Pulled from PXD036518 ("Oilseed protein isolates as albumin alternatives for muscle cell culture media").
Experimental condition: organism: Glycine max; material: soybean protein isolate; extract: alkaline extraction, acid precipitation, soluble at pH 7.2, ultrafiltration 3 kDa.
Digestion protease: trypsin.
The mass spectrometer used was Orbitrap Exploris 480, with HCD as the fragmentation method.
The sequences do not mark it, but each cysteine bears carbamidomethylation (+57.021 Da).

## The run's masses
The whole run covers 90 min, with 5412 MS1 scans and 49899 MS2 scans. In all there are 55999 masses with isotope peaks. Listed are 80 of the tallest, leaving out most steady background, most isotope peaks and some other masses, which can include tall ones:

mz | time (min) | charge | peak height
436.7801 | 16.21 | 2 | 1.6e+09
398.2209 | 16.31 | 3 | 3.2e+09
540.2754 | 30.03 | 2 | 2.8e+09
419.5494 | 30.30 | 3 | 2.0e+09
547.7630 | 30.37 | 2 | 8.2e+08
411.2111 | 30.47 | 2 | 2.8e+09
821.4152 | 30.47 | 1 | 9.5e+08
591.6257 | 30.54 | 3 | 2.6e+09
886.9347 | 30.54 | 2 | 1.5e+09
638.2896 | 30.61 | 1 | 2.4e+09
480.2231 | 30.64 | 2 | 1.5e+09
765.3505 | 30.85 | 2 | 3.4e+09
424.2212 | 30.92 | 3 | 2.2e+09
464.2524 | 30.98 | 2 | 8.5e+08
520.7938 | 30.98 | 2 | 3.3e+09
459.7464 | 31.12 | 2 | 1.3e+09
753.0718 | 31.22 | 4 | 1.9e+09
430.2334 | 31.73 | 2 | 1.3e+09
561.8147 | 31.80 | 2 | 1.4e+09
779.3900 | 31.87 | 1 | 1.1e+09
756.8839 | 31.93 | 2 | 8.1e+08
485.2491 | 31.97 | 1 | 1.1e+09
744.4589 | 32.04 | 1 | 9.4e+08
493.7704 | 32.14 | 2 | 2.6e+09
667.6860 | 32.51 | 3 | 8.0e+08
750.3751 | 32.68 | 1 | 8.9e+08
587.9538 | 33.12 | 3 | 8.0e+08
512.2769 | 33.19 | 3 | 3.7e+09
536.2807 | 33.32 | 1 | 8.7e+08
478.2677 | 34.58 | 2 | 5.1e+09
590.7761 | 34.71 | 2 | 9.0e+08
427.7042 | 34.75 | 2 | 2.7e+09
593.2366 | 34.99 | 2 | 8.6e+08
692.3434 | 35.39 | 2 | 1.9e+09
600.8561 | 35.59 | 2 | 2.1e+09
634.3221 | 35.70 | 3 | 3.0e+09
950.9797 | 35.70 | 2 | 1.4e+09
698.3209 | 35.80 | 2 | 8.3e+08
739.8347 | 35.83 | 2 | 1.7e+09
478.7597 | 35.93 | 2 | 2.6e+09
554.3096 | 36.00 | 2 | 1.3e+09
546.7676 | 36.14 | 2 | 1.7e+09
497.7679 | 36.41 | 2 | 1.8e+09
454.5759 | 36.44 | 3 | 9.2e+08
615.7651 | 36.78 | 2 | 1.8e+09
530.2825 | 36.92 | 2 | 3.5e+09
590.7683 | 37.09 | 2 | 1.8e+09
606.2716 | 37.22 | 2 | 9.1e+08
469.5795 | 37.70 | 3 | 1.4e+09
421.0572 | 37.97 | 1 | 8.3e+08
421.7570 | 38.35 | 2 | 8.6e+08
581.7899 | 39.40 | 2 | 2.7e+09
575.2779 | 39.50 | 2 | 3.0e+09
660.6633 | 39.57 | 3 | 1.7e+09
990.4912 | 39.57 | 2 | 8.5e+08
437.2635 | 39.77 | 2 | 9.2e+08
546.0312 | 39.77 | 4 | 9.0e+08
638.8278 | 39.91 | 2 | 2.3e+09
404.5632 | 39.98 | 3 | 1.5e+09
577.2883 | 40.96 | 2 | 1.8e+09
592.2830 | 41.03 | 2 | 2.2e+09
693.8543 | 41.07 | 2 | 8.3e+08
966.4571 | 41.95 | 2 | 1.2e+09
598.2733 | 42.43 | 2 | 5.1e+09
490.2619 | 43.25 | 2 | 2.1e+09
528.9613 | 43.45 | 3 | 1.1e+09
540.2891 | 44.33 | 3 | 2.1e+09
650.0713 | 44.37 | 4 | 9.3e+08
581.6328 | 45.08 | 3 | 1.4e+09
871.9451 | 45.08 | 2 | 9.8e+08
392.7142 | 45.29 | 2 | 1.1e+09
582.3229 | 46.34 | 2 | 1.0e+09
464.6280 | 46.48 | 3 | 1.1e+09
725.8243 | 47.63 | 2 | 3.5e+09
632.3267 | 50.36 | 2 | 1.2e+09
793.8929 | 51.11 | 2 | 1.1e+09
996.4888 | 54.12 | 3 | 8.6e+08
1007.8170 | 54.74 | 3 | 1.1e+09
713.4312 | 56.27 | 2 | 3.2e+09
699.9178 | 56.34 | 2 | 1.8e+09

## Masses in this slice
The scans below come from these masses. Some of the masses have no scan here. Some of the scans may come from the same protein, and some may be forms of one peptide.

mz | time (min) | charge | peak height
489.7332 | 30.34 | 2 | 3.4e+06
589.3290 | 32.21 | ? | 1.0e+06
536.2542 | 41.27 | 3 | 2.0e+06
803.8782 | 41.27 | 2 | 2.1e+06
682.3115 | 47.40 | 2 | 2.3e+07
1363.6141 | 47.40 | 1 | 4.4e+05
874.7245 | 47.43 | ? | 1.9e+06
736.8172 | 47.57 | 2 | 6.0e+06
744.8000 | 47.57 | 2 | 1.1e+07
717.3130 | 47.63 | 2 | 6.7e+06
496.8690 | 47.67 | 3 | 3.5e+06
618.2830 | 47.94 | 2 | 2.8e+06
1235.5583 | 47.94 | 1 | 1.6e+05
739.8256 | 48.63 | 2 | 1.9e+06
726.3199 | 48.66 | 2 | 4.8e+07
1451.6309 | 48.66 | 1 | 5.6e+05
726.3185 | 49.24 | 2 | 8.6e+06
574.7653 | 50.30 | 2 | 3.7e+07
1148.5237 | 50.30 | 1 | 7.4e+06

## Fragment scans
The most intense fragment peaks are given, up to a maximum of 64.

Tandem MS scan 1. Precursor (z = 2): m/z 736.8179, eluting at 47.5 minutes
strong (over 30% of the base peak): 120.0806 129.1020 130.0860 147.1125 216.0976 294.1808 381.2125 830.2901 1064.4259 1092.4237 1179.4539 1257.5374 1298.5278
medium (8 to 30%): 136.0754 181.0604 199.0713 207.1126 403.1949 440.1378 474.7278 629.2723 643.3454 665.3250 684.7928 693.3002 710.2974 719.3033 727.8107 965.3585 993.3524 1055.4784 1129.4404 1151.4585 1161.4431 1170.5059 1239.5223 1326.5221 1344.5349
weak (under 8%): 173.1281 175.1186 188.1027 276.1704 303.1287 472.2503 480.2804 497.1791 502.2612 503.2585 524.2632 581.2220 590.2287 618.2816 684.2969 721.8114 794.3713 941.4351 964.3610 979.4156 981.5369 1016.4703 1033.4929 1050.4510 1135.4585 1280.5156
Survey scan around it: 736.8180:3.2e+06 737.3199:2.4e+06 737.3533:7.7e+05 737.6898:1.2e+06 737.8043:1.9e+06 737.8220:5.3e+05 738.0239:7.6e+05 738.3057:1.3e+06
Plausible peptides:
  SQSDNFEYVSFK and a sodium ion in place of a proton (+21.982 Da), position not fixed by the fragments	high, 90%
Protein: Glycinin G1 (GY1, P04776) (or a close relative)
Matched peaks: 147.1125 y1 | 294.1808 y2 | 381.2125 y3 | 480.2804 y4 | 643.3454 y5 | 794.3713 y6 | 941.4351 y7 | 1055.4784 y8 | 1170.5059 y9 | 1257.5374 y10 | 629.2723 y10++ | 693.3002 y11++ | 216.0976 b2 | 303.1287 b3 | 830.2901 b7 | 993.3524 b8 | 1092.4237 b9 | 1179.4539 b10 | 1326.5221 b11 | 129.1020 y1-H2O | 130.0860 y1-NH3 | 276.1704 y2-H2O | 1239.5223 y10-H2O | 684.2969 y11-H2O++ | 684.7928 y11-NH3++ | 199.0713 b2-NH3 | 1161.4431 b10-H2O | 188.1027 a2 | 965.3585 a8 | 1064.4259 a9 | 1151.4585 a10 | 1298.5278 a11 | 727.8107 p-H2O++ | 120.0806 imm(F) | 136.0754 imm(Y)

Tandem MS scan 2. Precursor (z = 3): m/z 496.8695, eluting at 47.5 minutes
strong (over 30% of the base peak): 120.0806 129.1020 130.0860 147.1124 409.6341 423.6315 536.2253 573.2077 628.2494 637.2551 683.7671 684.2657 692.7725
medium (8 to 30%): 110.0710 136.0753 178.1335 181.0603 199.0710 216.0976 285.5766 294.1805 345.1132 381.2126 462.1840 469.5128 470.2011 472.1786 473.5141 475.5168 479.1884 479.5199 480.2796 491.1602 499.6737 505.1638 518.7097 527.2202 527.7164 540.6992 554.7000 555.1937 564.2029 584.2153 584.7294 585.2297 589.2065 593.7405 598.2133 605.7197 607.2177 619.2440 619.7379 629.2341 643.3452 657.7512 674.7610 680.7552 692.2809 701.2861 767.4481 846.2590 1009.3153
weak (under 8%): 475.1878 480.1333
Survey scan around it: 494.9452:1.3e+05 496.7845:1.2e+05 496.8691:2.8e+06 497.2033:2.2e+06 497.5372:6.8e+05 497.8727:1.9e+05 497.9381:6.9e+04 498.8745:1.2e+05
Relative to scan 1, this peptide measures about 15.97 Da heavier. The peaks in common include that scan's b2, y1, y2, y3, y4 and y5. Moved by the same mass, divided by the ion's charge: scan 1's b7 to 846.2590, b8 to 1009.3153, y10++ to 637.2551, y11++ to 701.2861.
Plausible peptides:
  SQSDNFEYVSFK + a calcium ion in place of two protons (+37.947 Da) (site open)	high, 90%
Protein: Glycinin G1 (GY1, P04776) (or a close relative)
Matched peaks: 147.1124 y1 | 294.1805 y2 | 381.2126 y3 | 480.2796 y4 | 643.3452 y5 | 593.7405 y9++ | 637.2551 y10++ | 701.2861 y11++ | 216.0976 b2 | 846.2590 b7 | 1009.3153 b8 | 129.1020 y1-H2O | 130.0860 y1-NH3 | 584.7294 y9-H2O++ | 585.2297 y9-NH3++ | 628.2494 y10-H2O++ | 692.2809 y11-H2O++ | 692.7725 y11-NH3++ | 199.0710 b2-NH3 | 120.0806 imm(F) | 136.0753 imm(Y)

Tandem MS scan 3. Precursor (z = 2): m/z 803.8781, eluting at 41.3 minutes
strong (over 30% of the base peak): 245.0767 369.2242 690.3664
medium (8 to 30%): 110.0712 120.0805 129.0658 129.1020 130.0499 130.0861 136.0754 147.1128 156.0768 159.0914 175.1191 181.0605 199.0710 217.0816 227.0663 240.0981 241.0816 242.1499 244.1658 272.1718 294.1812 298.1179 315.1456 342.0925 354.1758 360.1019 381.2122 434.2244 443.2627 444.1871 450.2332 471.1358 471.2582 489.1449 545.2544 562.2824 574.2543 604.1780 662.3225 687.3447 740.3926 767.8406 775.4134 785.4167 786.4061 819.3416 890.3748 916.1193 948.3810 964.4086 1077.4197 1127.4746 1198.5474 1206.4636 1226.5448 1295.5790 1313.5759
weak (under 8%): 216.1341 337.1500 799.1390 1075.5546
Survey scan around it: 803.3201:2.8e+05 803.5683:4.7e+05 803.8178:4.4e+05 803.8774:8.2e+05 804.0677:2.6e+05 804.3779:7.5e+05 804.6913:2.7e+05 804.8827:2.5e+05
Compared with scan 2, this peptide measures about 118.15 Da heavier. The peaks in common include scan 2's y1, y2 and y3. Moved by the same mass: scan 2's b7 to 964.4086 (b8 here), b8 to 1127.4746 (b9 here).
Plausible peptides:
  RSQSDNFEYVSFK	very high, 99%
Protein: Glycinin G1 (GY1, P04776) (or a close relative)
Matched peaks: 147.1128 y1 | 294.1812 y2 | 381.2122 y3 | 574.2543 b5 | 964.4086 b8 | 1127.4746 b9 | 1226.5448 b10 | 1313.5759 b11 | 129.1020 y1-H2O | 130.0861 y1-NH3 | 1198.5474 a10 | 120.0805 imm(F) | 136.0754 imm(Y)

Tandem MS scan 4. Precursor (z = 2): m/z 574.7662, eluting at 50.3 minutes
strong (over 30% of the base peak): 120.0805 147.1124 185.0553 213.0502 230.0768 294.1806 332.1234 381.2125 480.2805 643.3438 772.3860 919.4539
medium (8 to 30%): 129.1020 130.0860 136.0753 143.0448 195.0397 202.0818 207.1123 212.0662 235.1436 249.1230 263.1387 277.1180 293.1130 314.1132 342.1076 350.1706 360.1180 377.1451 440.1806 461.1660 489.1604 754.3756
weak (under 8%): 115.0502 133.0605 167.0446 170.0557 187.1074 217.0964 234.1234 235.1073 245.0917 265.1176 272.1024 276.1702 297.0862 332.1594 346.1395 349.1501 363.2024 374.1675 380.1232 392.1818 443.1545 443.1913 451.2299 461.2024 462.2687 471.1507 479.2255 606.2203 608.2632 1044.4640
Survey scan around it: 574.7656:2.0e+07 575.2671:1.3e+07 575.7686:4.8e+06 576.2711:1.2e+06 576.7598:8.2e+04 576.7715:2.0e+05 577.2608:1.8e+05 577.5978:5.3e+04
Against scan 3, the neutral mass is about 458.22 Da lighter. The peaks in common include scan 3's y1, y2 and y3.
Plausible peptides:
  DNFEYVSFK	very high, 99%
Protein: Glycinin G1 (GY1, P04776) (or a close relative)
Matched peaks: 147.1124 y1 | 294.1806 y2 | 381.2125 y3 | 480.2805 y4 | 643.3438 y5 | 772.3860 y6 | 919.4539 y7 | 230.0768 b2 | 377.1451 b3 | 129.1020 y1-H2O | 130.0860 y1-NH3 | 276.1702 y2-H2O | 363.2024 y3-H2O | 462.2687 y4-H2O | 754.3756 y6-H2O | 451.2299 y7-H2O++ | 212.0662 b2-H2O | 213.0502 b2-NH3 | 360.1180 b3-NH3 | 489.1604 b4-NH3 | 202.0818 a2 | 349.1501 a3 | 187.1074 internal VS | 207.1123 internal SF-CO | 217.0964 internal SF-H2O | 235.1073 internal SF | 235.1436 internal YV-CO | 249.1230 internal FE-CO | 263.1387 internal YV | 265.1176 internal EY-CO | 277.1180 internal FE | 293.1130 internal EY | 332.1594 internal YVS-H2O | 350.1706 internal YVS | 374.1675 internal EYV-H2O | 392.1818 internal EYV | 440.1806 internal FEY | 120.0805 imm(F) | 136.0753 imm(Y)

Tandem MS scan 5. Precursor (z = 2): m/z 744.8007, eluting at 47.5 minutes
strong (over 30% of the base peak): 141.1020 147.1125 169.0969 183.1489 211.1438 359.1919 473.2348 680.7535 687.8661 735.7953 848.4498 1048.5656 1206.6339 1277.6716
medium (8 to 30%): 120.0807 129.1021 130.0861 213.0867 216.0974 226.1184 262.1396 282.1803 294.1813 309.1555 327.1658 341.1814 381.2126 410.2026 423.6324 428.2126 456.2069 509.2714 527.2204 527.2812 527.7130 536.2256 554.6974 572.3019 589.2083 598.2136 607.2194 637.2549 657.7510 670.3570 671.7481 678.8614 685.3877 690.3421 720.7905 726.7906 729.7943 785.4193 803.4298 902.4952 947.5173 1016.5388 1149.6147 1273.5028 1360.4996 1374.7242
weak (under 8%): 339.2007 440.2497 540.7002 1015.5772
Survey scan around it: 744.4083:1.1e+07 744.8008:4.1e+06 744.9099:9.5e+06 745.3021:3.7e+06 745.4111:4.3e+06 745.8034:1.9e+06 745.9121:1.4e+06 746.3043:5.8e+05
Plausible peptides:
  SQSDNFEYVSFK with a calcium ion in place of two protons (+37.947 Da); the site is not settled	low, 40%
Protein: Glycinin G1 (GY1, P04776) (or a close relative), if the peptide is right
Matched peaks: 147.1125 y1 | 294.1813 y2 | 381.2126 y3 | 536.2256 y8++ | 1273.5028 y10 | 637.2549 y10++ | 216.0974 b2 | 129.1021 y1-H2O | 130.0861 y1-NH3 | 527.2204 y8-H2O++ | 527.7130 y8-NH3++ | 735.7953 p-H2O++ | 120.0807 imm(F)

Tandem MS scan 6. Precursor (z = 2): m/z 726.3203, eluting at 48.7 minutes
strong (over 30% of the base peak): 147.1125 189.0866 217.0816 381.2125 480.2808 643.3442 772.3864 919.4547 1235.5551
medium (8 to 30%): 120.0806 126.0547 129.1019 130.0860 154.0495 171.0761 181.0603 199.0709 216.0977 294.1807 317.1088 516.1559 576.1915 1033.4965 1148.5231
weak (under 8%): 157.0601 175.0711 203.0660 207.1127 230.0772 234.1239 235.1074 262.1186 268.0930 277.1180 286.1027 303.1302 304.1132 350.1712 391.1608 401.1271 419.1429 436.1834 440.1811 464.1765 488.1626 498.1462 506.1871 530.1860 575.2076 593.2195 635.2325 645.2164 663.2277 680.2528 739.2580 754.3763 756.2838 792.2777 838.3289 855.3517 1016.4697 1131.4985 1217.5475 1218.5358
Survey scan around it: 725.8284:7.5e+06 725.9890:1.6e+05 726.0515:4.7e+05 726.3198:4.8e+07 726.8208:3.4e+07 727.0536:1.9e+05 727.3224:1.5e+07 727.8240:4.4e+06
Against scan 1, this peptide measures about 21.00 Da lighter. Shared peaks include scan 1's y1, y2, y3, y4 and y5.
Plausible peptides:
  SQ[Deamidated]SDNFEYVSFK	high, 95%
Protein: Glycinin G1 (GY1, P04776) (or a close relative)
Matched peaks: 147.1125 y1 | 294.1807 y2 | 381.2125 y3 | 480.2808 y4 | 643.3442 y5 | 772.3864 y6 | 919.4547 y7 | 1033.4965 y8 | 1148.5231 y9 | 1235.5551 y10 | 217.0816 b2 | 304.1132 b3 | 419.1429 b4 | 680.2528 b6 | 129.1019 y1-H2O | 130.0860 y1-NH3 | 754.3763 y6-H2O | 1016.4697 y8-NH3 | 1131.4985 y9-NH3 | 1217.5475 y10-H2O | 1218.5358 y10-NH3 | 199.0709 b2-H2O | 286.1027 b3-H2O | 401.1271 b4-H2O | 516.1559 b5-NH3 | 663.2277 b6-NH3 | 189.0866 a2 | 175.0711 internal SD-CO | 203.0660 internal SD | 207.1127 internal SF-CO | 230.0772 internal DN | 234.1239 internal NF-CO | 235.1074 internal SF | 262.1186 internal NF | 277.1180 internal FE | 317.1088 internal SDN | 350.1712 internal YVS | 391.1608 internal NFE | 440.1811 internal FEY | 464.1765 internal SDNF | 506.1871 internal DNFE | 120.0806 imm(F)

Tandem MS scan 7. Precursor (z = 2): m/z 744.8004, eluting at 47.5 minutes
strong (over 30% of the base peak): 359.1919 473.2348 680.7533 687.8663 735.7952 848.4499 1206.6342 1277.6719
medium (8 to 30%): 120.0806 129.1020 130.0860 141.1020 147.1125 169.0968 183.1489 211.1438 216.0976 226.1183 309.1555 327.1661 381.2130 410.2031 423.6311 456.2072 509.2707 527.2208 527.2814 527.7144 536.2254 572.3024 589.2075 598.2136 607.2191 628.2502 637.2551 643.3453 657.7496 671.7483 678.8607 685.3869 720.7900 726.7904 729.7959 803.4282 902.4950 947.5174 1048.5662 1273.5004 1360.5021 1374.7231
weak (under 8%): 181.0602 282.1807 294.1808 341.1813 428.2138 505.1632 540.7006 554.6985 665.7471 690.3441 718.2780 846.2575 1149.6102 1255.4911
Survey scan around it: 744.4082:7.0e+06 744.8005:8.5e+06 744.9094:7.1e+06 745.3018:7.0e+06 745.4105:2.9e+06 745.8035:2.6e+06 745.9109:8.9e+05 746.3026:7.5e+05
Plausible peptides:
  SQSDNFEYVSFK, carrying a calcium ion in place of two protons (+37.947 Da) at an undetermined site	low, 40%
Protein: Glycinin G1 (GY1, P04776) (or a close relative), if the peptide is right
Matched peaks: 147.1125 y1 | 294.1808 y2 | 381.2130 y3 | 643.3453 y5 | 1273.5004 y10 | 637.2551 y10++ | 216.0976 b2 | 846.2575 b7 | 129.1020 y1-H2O | 130.0860 y1-NH3 | 1255.4911 y10-H2O | 628.2502 y10-H2O++ | 735.7952 p-H2O++ | 120.0806 imm(F)

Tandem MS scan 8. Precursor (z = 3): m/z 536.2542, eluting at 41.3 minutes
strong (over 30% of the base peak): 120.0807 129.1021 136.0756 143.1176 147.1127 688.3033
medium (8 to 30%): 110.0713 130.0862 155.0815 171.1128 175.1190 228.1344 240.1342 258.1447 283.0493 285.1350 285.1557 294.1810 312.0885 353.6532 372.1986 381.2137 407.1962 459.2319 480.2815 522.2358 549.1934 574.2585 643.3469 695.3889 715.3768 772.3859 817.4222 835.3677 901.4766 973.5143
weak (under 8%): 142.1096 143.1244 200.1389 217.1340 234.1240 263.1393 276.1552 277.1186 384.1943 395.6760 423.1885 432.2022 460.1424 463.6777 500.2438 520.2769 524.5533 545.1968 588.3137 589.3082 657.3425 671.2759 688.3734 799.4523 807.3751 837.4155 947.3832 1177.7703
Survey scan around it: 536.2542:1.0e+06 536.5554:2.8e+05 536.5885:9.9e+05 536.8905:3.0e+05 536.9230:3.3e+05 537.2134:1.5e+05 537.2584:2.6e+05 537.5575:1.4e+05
Same neutral mass as scan 3, in a different charge state and at about the same time. Shared peaks include that scan's b5, y1, y2 and y3.
Plausible peptides:
  RSQSDNFEYVSFK	very high, 99%
Protein: Glycinin G1 (GY1, P04776) (or a close relative)
Matched peaks: 147.1127 y1 | 294.1810 y2 | 381.2137 y3 | 480.2815 y4 | 643.3469 y5 | 772.3859 y6 | 372.1986 b3 | 459.2319 b4 | 574.2585 b5 | 688.3033 b6 | 835.3677 b7 | 129.1021 y1-H2O | 130.0862 y1-NH3 | 671.2759 b6-NH3 | 947.3832 b8-NH3 | 807.3751 a7 | 263.1393 internal YV | 277.1186 internal FE | 120.0807 imm(F) | 136.0756 imm(Y)

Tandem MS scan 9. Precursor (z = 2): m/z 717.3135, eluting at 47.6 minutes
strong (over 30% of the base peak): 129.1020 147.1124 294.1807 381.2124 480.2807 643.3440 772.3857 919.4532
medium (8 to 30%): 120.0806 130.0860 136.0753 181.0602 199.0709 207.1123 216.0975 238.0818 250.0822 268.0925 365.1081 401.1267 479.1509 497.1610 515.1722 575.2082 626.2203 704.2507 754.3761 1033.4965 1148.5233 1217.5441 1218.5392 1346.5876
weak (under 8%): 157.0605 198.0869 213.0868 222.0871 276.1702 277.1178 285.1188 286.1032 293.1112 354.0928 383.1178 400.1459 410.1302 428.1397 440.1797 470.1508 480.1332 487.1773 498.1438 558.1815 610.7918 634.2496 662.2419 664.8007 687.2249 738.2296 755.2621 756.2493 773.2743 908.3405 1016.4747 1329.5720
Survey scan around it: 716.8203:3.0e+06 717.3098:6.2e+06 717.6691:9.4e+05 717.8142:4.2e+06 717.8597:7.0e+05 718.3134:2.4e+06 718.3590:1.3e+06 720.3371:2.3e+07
Plausible peptides: none found

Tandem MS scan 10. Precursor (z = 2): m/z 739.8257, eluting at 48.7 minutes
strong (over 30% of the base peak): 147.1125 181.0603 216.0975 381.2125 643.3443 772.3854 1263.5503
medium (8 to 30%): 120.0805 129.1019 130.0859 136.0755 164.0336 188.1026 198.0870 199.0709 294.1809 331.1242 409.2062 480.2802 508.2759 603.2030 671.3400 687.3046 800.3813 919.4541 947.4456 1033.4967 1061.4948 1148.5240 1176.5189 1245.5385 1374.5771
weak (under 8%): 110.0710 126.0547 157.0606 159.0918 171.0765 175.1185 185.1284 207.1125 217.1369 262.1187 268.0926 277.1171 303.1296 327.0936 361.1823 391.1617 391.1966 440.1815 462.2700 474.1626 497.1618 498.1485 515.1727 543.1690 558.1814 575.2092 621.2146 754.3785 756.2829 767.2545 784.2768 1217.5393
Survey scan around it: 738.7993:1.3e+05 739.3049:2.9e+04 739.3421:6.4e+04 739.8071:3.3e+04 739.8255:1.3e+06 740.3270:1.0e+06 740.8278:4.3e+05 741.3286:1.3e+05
Relative to scan 1, this peptide measures about 6.02 Da heavier. Recurring here: that scan's b2, y1, y2, y3, y4 and y5. Moved by the same mass: scan 1's y10 to 1263.5503.
Plausible peptides:
  SQS[Formyl]DNFEYVSFK	high, 90%
Protein: Glycinin G1 (GY1, P04776) (or a close relative)
Matched peaks: 147.1125 y1 | 294.1809 y2 | 381.2125 y3 | 480.2802 y4 | 643.3443 y5 | 772.3854 y6 | 919.4541 y7 | 1033.4967 y8 | 1148.5240 y9 | 1263.5503 y10 | 216.0975 b2 | 331.1242 b3 | 129.1019 y1-H2O | 130.0859 y1-NH3 | 462.2700 y4-H2O | 754.3785 y6-H2O | 1245.5385 y10-H2O | 1374.5771 y11-NH3 | 687.3046 y11-H2O++ | 198.0870 b2-H2O | 199.0709 b2-NH3 | 543.1690 b5-NH3 | 188.1026 a2 | 303.1296 a3 | 262.1187 internal NF | 277.1171 internal FE | 391.1617 internal NFE | 440.1815 internal FEY | 120.0805 imm(F) | 136.0755 imm(Y)

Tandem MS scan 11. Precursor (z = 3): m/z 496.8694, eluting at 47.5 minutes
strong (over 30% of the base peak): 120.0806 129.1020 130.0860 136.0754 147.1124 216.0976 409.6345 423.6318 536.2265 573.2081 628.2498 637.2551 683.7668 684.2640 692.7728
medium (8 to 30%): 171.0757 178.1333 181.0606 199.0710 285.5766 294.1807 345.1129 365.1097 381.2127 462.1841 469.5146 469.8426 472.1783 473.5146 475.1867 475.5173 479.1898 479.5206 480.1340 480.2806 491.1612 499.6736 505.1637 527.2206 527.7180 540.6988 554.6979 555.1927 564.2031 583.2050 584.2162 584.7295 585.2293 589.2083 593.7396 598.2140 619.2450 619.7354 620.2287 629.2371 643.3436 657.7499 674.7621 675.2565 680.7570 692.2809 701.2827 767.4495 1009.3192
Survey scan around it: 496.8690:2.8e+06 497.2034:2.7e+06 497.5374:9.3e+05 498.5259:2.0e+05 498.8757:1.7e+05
The same precursor as scan 2 and at about the same time. The peaks in common include that scan's y1, y2, y3, y4, y5, y9++, y10++ and y11++.
Plausible peptides:
  SQSDNFEYVSFK plus a calcium ion in place of two protons (+37.947 Da), site not determined	high, 90%
Protein: Glycinin G1 (GY1, P04776) (or a close relative)
Matched peaks: 147.1124 y1 | 294.1807 y2 | 381.2127 y3 | 480.2806 y4 | 643.3436 y5 | 593.7396 y9++ | 637.2551 y10++ | 701.2827 y11++ | 216.0976 b2 | 1009.3192 b8 | 129.1020 y1-H2O | 130.0860 y1-NH3 | 584.7295 y9-H2O++ | 585.2293 y9-NH3++ | 628.2498 y10-H2O++ | 692.2809 y11-H2O++ | 692.7728 y11-NH3++ | 199.0710 b2-NH3 | 120.0806 imm(F) | 136.0754 imm(Y)

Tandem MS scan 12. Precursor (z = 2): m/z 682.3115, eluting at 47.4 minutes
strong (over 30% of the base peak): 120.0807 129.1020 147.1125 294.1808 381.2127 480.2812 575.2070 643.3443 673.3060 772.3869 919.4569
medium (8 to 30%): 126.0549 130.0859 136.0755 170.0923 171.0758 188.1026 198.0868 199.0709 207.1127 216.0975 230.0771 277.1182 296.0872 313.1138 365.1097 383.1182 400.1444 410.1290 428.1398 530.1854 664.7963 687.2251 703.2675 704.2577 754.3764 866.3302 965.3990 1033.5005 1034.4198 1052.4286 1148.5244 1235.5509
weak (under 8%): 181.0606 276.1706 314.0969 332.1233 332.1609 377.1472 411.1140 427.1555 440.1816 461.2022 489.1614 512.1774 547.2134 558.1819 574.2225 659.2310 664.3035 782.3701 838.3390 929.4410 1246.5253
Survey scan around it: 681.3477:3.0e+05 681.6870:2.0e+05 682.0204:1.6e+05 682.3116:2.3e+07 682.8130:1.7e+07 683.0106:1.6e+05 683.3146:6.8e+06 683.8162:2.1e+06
Against scan 4, this peptide measures about 215.09 Da heavier. Recurring here: that scan's y1, y2, y3, y4, y5, y6 and y7.
Plausible peptides:
  QSDNFEYVSFK	very high, 99%
Protein: Glycinin G1 (GY1, P04776) (or a close relative)
Matched peaks: 147.1125 y1 | 294.1808 y2 | 381.2127 y3 | 480.2812 y4 | 643.3443 y5 | 772.3869 y6 | 919.4569 y7 | 1033.5005 y8 | 1148.5244 y9 | 1235.5509 y10 | 216.0975 b2 | 129.1020 y1-H2O | 130.0859 y1-NH3 | 276.1706 y2-H2O | 754.3764 y6-H2O | 198.0868 b2-H2O | 199.0709 b2-NH3 | 313.1138 b3-H2O | 314.0969 b3-NH3 | 427.1555 b4-H2O | 428.1398 b4-NH3 | 574.2225 b5-H2O | 575.2070 b5-NH3 | 703.2675 b6-H2O | 704.2577 b6-NH3 | 866.3302 b7-H2O | 965.3990 b8-H2O | 1052.4286 b9-H2O | 188.1026 a2 | 673.3060 p-H2O++ | 230.0771 internal DN | 277.1182 internal FE | 377.1472 internal DNF | 440.1816 internal FEY | 120.0807 imm(F) | 136.0755 imm(Y)

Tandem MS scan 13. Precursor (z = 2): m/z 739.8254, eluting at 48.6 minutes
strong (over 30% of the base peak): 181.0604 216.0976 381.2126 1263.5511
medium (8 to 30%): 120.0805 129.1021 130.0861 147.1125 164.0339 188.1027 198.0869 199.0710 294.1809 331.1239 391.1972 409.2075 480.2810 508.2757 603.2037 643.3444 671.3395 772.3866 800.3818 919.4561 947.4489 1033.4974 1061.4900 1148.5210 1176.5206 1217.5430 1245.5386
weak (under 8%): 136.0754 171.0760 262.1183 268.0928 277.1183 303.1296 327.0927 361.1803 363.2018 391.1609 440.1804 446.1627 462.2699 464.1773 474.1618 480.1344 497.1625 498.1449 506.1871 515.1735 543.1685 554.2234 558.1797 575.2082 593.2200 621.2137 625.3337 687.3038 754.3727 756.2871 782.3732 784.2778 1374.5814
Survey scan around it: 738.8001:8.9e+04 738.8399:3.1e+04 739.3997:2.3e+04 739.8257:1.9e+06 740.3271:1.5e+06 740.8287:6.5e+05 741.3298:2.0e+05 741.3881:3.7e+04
The same precursor as scan 10 and at about the same time. Shared peaks include that scan's y3, y4, y5, y6, y7, y8, y9 and y10.
Plausible peptides:
  SQS[Formyl]DNFEYVSFK	moderate, 65%
  SQSDNFEYVS[Formyl]FK	very low, 15%
Too few site-determining ions to place the modification firmly.
Protein: Glycinin G1 (GY1, P04776) (or a close relative), if the peptide is right
Matched peaks for the leading candidate: 147.1125 y1 | 294.1809 y2 | 381.2126 y3 | 480.2810 y4 | 643.3444 y5 | 772.3866 y6 | 919.4561 y7 | 1033.4974 y8 | 1148.5210 y9 | 1263.5511 y10 | 216.0976 b2 | 331.1239 b3 | 129.1021 y1-H2O | 130.0861 y1-NH3 | 363.2018 y3-H2O | 462.2699 y4-H2O | 625.3337 y5-H2O | 754.3727 y6-H2O | 1245.5386 y10-H2O | 1374.5814 y11-NH3 | 687.3038 y11-H2O++ | 198.0869 b2-H2O | 199.0710 b2-NH3 | 543.1685 b5-NH3 | 188.1027 a2 | 303.1296 a3 | 262.1183 internal NF | 277.1183 internal FE | 391.1609 internal NFE | 440.1804 internal FEY | 506.1871 internal DNFE | 554.2234 internal NFEY | 120.0805 imm(F) | 136.0754 imm(Y)

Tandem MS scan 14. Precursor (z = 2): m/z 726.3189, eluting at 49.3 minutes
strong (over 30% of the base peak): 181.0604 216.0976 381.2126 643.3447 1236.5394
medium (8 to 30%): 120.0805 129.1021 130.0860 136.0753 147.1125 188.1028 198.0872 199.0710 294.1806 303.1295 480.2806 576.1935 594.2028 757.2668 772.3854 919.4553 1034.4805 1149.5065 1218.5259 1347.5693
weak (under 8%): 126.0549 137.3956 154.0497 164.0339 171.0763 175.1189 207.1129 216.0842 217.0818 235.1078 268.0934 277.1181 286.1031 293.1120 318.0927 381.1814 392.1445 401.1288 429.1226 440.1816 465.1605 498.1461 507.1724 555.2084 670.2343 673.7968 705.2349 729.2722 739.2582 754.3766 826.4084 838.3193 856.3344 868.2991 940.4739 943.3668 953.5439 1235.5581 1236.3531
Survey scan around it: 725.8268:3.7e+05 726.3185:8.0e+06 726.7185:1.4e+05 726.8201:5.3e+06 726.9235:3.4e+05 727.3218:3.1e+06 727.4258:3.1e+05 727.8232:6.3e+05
Same precursor as scan 6. A modification may sit on another residue here, which would move the fragments between the two sites. Shared peaks include that scan's y1, y2, y3, y4, y5, y6 and y7.
Plausible peptides:
  SQSDN[Deamidated]FEYVSFK	very high, 99%
Protein: Glycinin G1 (GY1, P04776) (or a close relative)
Matched peaks: 147.1125 y1 | 294.1806 y2 | 381.2126 y3 | 480.2806 y4 | 643.3447 y5 | 772.3854 y6 | 919.4553 y7 | 1034.4805 y8 | 1149.5065 y9 | 1236.5394 y10 | 216.0976 b2 | 303.1295 b3 | 129.1021 y1-H2O | 130.0860 y1-NH3 | 754.3766 y6-H2O | 1218.5259 y10-H2O | 1347.5693 y11-NH3 | 673.7968 y11-H2O++ | 198.0872 b2-H2O | 199.0710 b2-NH3 | 286.1031 b3-NH3 | 401.1288 b4-NH3 | 188.1028 a2 | 207.1129 internal SF-CO | 235.1078 internal SF | 277.1181 internal FE | 293.1120 internal EY | 318.0927 internal SDN[Deamidated] | 392.1445 internal N[Deamidated]FE | 440.1816 internal FEY | 465.1605 internal SDN[Deamidated]F | 507.1724 internal DN[Deamidated]FE | 555.2084 internal N[Deamidated]FEY | 120.0805 imm(F) | 136.0753 imm(Y)

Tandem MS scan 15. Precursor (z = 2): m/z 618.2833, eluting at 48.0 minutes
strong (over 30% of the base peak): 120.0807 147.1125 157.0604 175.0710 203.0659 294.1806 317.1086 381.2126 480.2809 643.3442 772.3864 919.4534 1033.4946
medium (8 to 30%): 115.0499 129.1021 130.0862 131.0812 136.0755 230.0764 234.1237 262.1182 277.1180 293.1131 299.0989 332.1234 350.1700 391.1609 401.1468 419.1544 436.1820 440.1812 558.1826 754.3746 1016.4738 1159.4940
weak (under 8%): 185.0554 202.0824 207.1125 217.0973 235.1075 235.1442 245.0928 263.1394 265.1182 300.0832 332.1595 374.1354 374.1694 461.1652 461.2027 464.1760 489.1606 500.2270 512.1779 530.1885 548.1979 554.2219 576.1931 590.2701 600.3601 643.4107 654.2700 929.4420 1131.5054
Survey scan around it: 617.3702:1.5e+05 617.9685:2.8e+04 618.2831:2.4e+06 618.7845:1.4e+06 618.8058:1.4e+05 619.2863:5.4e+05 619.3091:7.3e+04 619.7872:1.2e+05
Compared with scan 4, the neutral mass is about 87.03 Da heavier. Shared peaks include that scan's y1, y2, y3, y4, y5, y6 and y7. Shifted by that mass: scan 4's b2 to 317.1086 (b3 here), b3 to 464.1760 (b4 here).
Plausible peptides:
  SDNFEYVSFK	very high, 99%
Protein: Glycinin G1 (GY1, P04776) (or a close relative)
Matched peaks: 147.1125 y1 | 294.1806 y2 | 381.2126 y3 | 480.2809 y4 | 643.3442 y5 | 772.3864 y6 | 919.4534 y7 | 1033.4946 y8 | 203.0659 b2 | 317.1086 b3 | 464.1760 b4 | 129.1021 y1-H2O | 130.0862 y1-NH3 | 754.3746 y6-H2O | 1016.4738 y8-NH3 | 1131.5054 y9-NH3 | 185.0554 b2-H2O | 299.0989 b3-H2O | 300.0832 b3-NH3 | 576.1931 b5-NH3 | 175.0710 a2 | 436.1820 a4 | 202.0824 internal DN-CO | 207.1125 internal SF-CO | 217.0973 internal SF-H2O | 230.0764 internal DN | 234.1237 internal NF-CO | 235.1075 internal SF | 235.1442 internal YV-CO | 262.1182 internal NF | 263.1394 internal YV | 265.1182 internal EY-CO | 277.1180 internal FE | 293.1131 internal EY | 332.1595 internal YVS-H2O | 350.1700 internal YVS | 391.1609 internal NFE | 440.1812 internal FEY | 554.2219 internal NFEY | 120.0807 imm(F) | 136.0755 imm(Y)

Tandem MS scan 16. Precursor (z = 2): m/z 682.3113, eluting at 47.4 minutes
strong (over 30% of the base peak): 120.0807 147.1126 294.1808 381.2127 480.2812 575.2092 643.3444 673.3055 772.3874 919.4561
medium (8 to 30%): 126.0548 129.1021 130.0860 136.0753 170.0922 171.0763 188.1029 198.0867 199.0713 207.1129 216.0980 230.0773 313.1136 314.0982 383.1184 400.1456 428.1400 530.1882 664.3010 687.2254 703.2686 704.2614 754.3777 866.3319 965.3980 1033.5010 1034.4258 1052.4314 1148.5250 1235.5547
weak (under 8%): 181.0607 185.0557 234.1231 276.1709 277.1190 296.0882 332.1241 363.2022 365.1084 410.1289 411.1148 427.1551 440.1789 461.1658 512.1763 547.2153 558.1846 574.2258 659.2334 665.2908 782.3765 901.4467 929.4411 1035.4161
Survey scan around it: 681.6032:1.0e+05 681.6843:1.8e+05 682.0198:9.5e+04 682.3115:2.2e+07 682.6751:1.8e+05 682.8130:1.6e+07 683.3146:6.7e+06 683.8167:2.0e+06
Same precursor as scan 12 and at about the same time. Recurring here: scan 12's y3, y4, y5, y6, y7, y8, y9 and y10.
Plausible peptides:
  QSDNFEYVSFK	very high, 99%
Protein: Glycinin G1 (GY1, P04776) (or a close relative)
Matched peaks: 147.1126 y1 | 294.1808 y2 | 381.2127 y3 | 480.2812 y4 | 643.3444 y5 | 772.3874 y6 | 919.4561 y7 | 1033.5010 y8 | 1148.5250 y9 | 1235.5547 y10 | 216.0980 b2 | 129.1021 y1-H2O | 130.0860 y1-NH3 | 276.1709 y2-H2O | 363.2022 y3-H2O | 754.3777 y6-H2O | 901.4467 y7-H2O | 198.0867 b2-H2O | 199.0713 b2-NH3 | 313.1136 b3-H2O | 314.0982 b3-NH3 | 427.1551 b4-H2O | 428.1400 b4-NH3 | 574.2258 b5-H2O | 575.2092 b5-NH3 | 703.2686 b6-H2O | 866.3319 b7-H2O | 965.3980 b8-H2O | 1052.4314 b9-H2O | 188.1029 a2 | 673.3055 p-H2O++ | 230.0773 internal DN | 277.1190 internal FE | 440.1789 internal FEY | 120.0807 imm(F) | 136.0753 imm(Y)

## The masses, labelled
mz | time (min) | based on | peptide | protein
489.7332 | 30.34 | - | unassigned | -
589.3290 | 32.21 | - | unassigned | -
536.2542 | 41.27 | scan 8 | RSQSDNFEYVSFK | GY1 (or a close relative)
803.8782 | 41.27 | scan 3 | RSQSDNFEYVSFK | GY1 (or a close relative)
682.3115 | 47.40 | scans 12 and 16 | QSDNFEYVSFK | GY1 (or a close relative)
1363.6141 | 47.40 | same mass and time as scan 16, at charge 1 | QSDNFEYVSFK | GY1 (or a close relative)
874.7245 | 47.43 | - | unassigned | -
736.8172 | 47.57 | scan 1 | SQSDNFEYVSFK + a sodium ion in place of a proton (+21.982 Da) (site open) | GY1 (or a close relative)
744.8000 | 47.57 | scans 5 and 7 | SQSDNFEYVSFK plus a calcium ion in place of two protons (+37.947 Da), site not determined (only a guess) | GY1 (or a close relative), if the peptide is right
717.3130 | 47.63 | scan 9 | unassigned | -
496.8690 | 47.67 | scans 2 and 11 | SQSDNFEYVSFK + a calcium ion in place of two protons (+37.947 Da) (site open) | GY1 (or a close relative)
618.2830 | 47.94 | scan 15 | SDNFEYVSFK | GY1 (or a close relative)
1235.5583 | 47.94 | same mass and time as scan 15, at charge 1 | SDNFEYVSFK | GY1 (or a close relative)
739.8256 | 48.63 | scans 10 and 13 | SQS[Formyl]DNFEYVSFK | GY1 (or a close relative)
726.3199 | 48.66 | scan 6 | SQ[Deamidated]SDNFEYVSFK | GY1 (or a close relative)
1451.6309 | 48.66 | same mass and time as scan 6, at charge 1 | SQ[Deamidated]SDNFEYVSFK | GY1 (or a close relative)
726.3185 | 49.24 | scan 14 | SQSDN[Deamidated]FEYVSFK | GY1 (or a close relative)
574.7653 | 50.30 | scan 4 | DNFEYVSFK | GY1 (or a close relative)
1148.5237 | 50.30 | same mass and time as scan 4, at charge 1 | DNFEYVSFK | GY1 (or a close relative)

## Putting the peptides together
- Scans 1, 2, 3, 4, 6, 8, 10, 11, 12, 14, 15 and 16: 5 peptides of Glycinin G1 (GY1, P04776). These scans cover residues 423-435 of its 495 residues. Each could also come from a close relative. Scans 5, 7 and 13 may belong here too.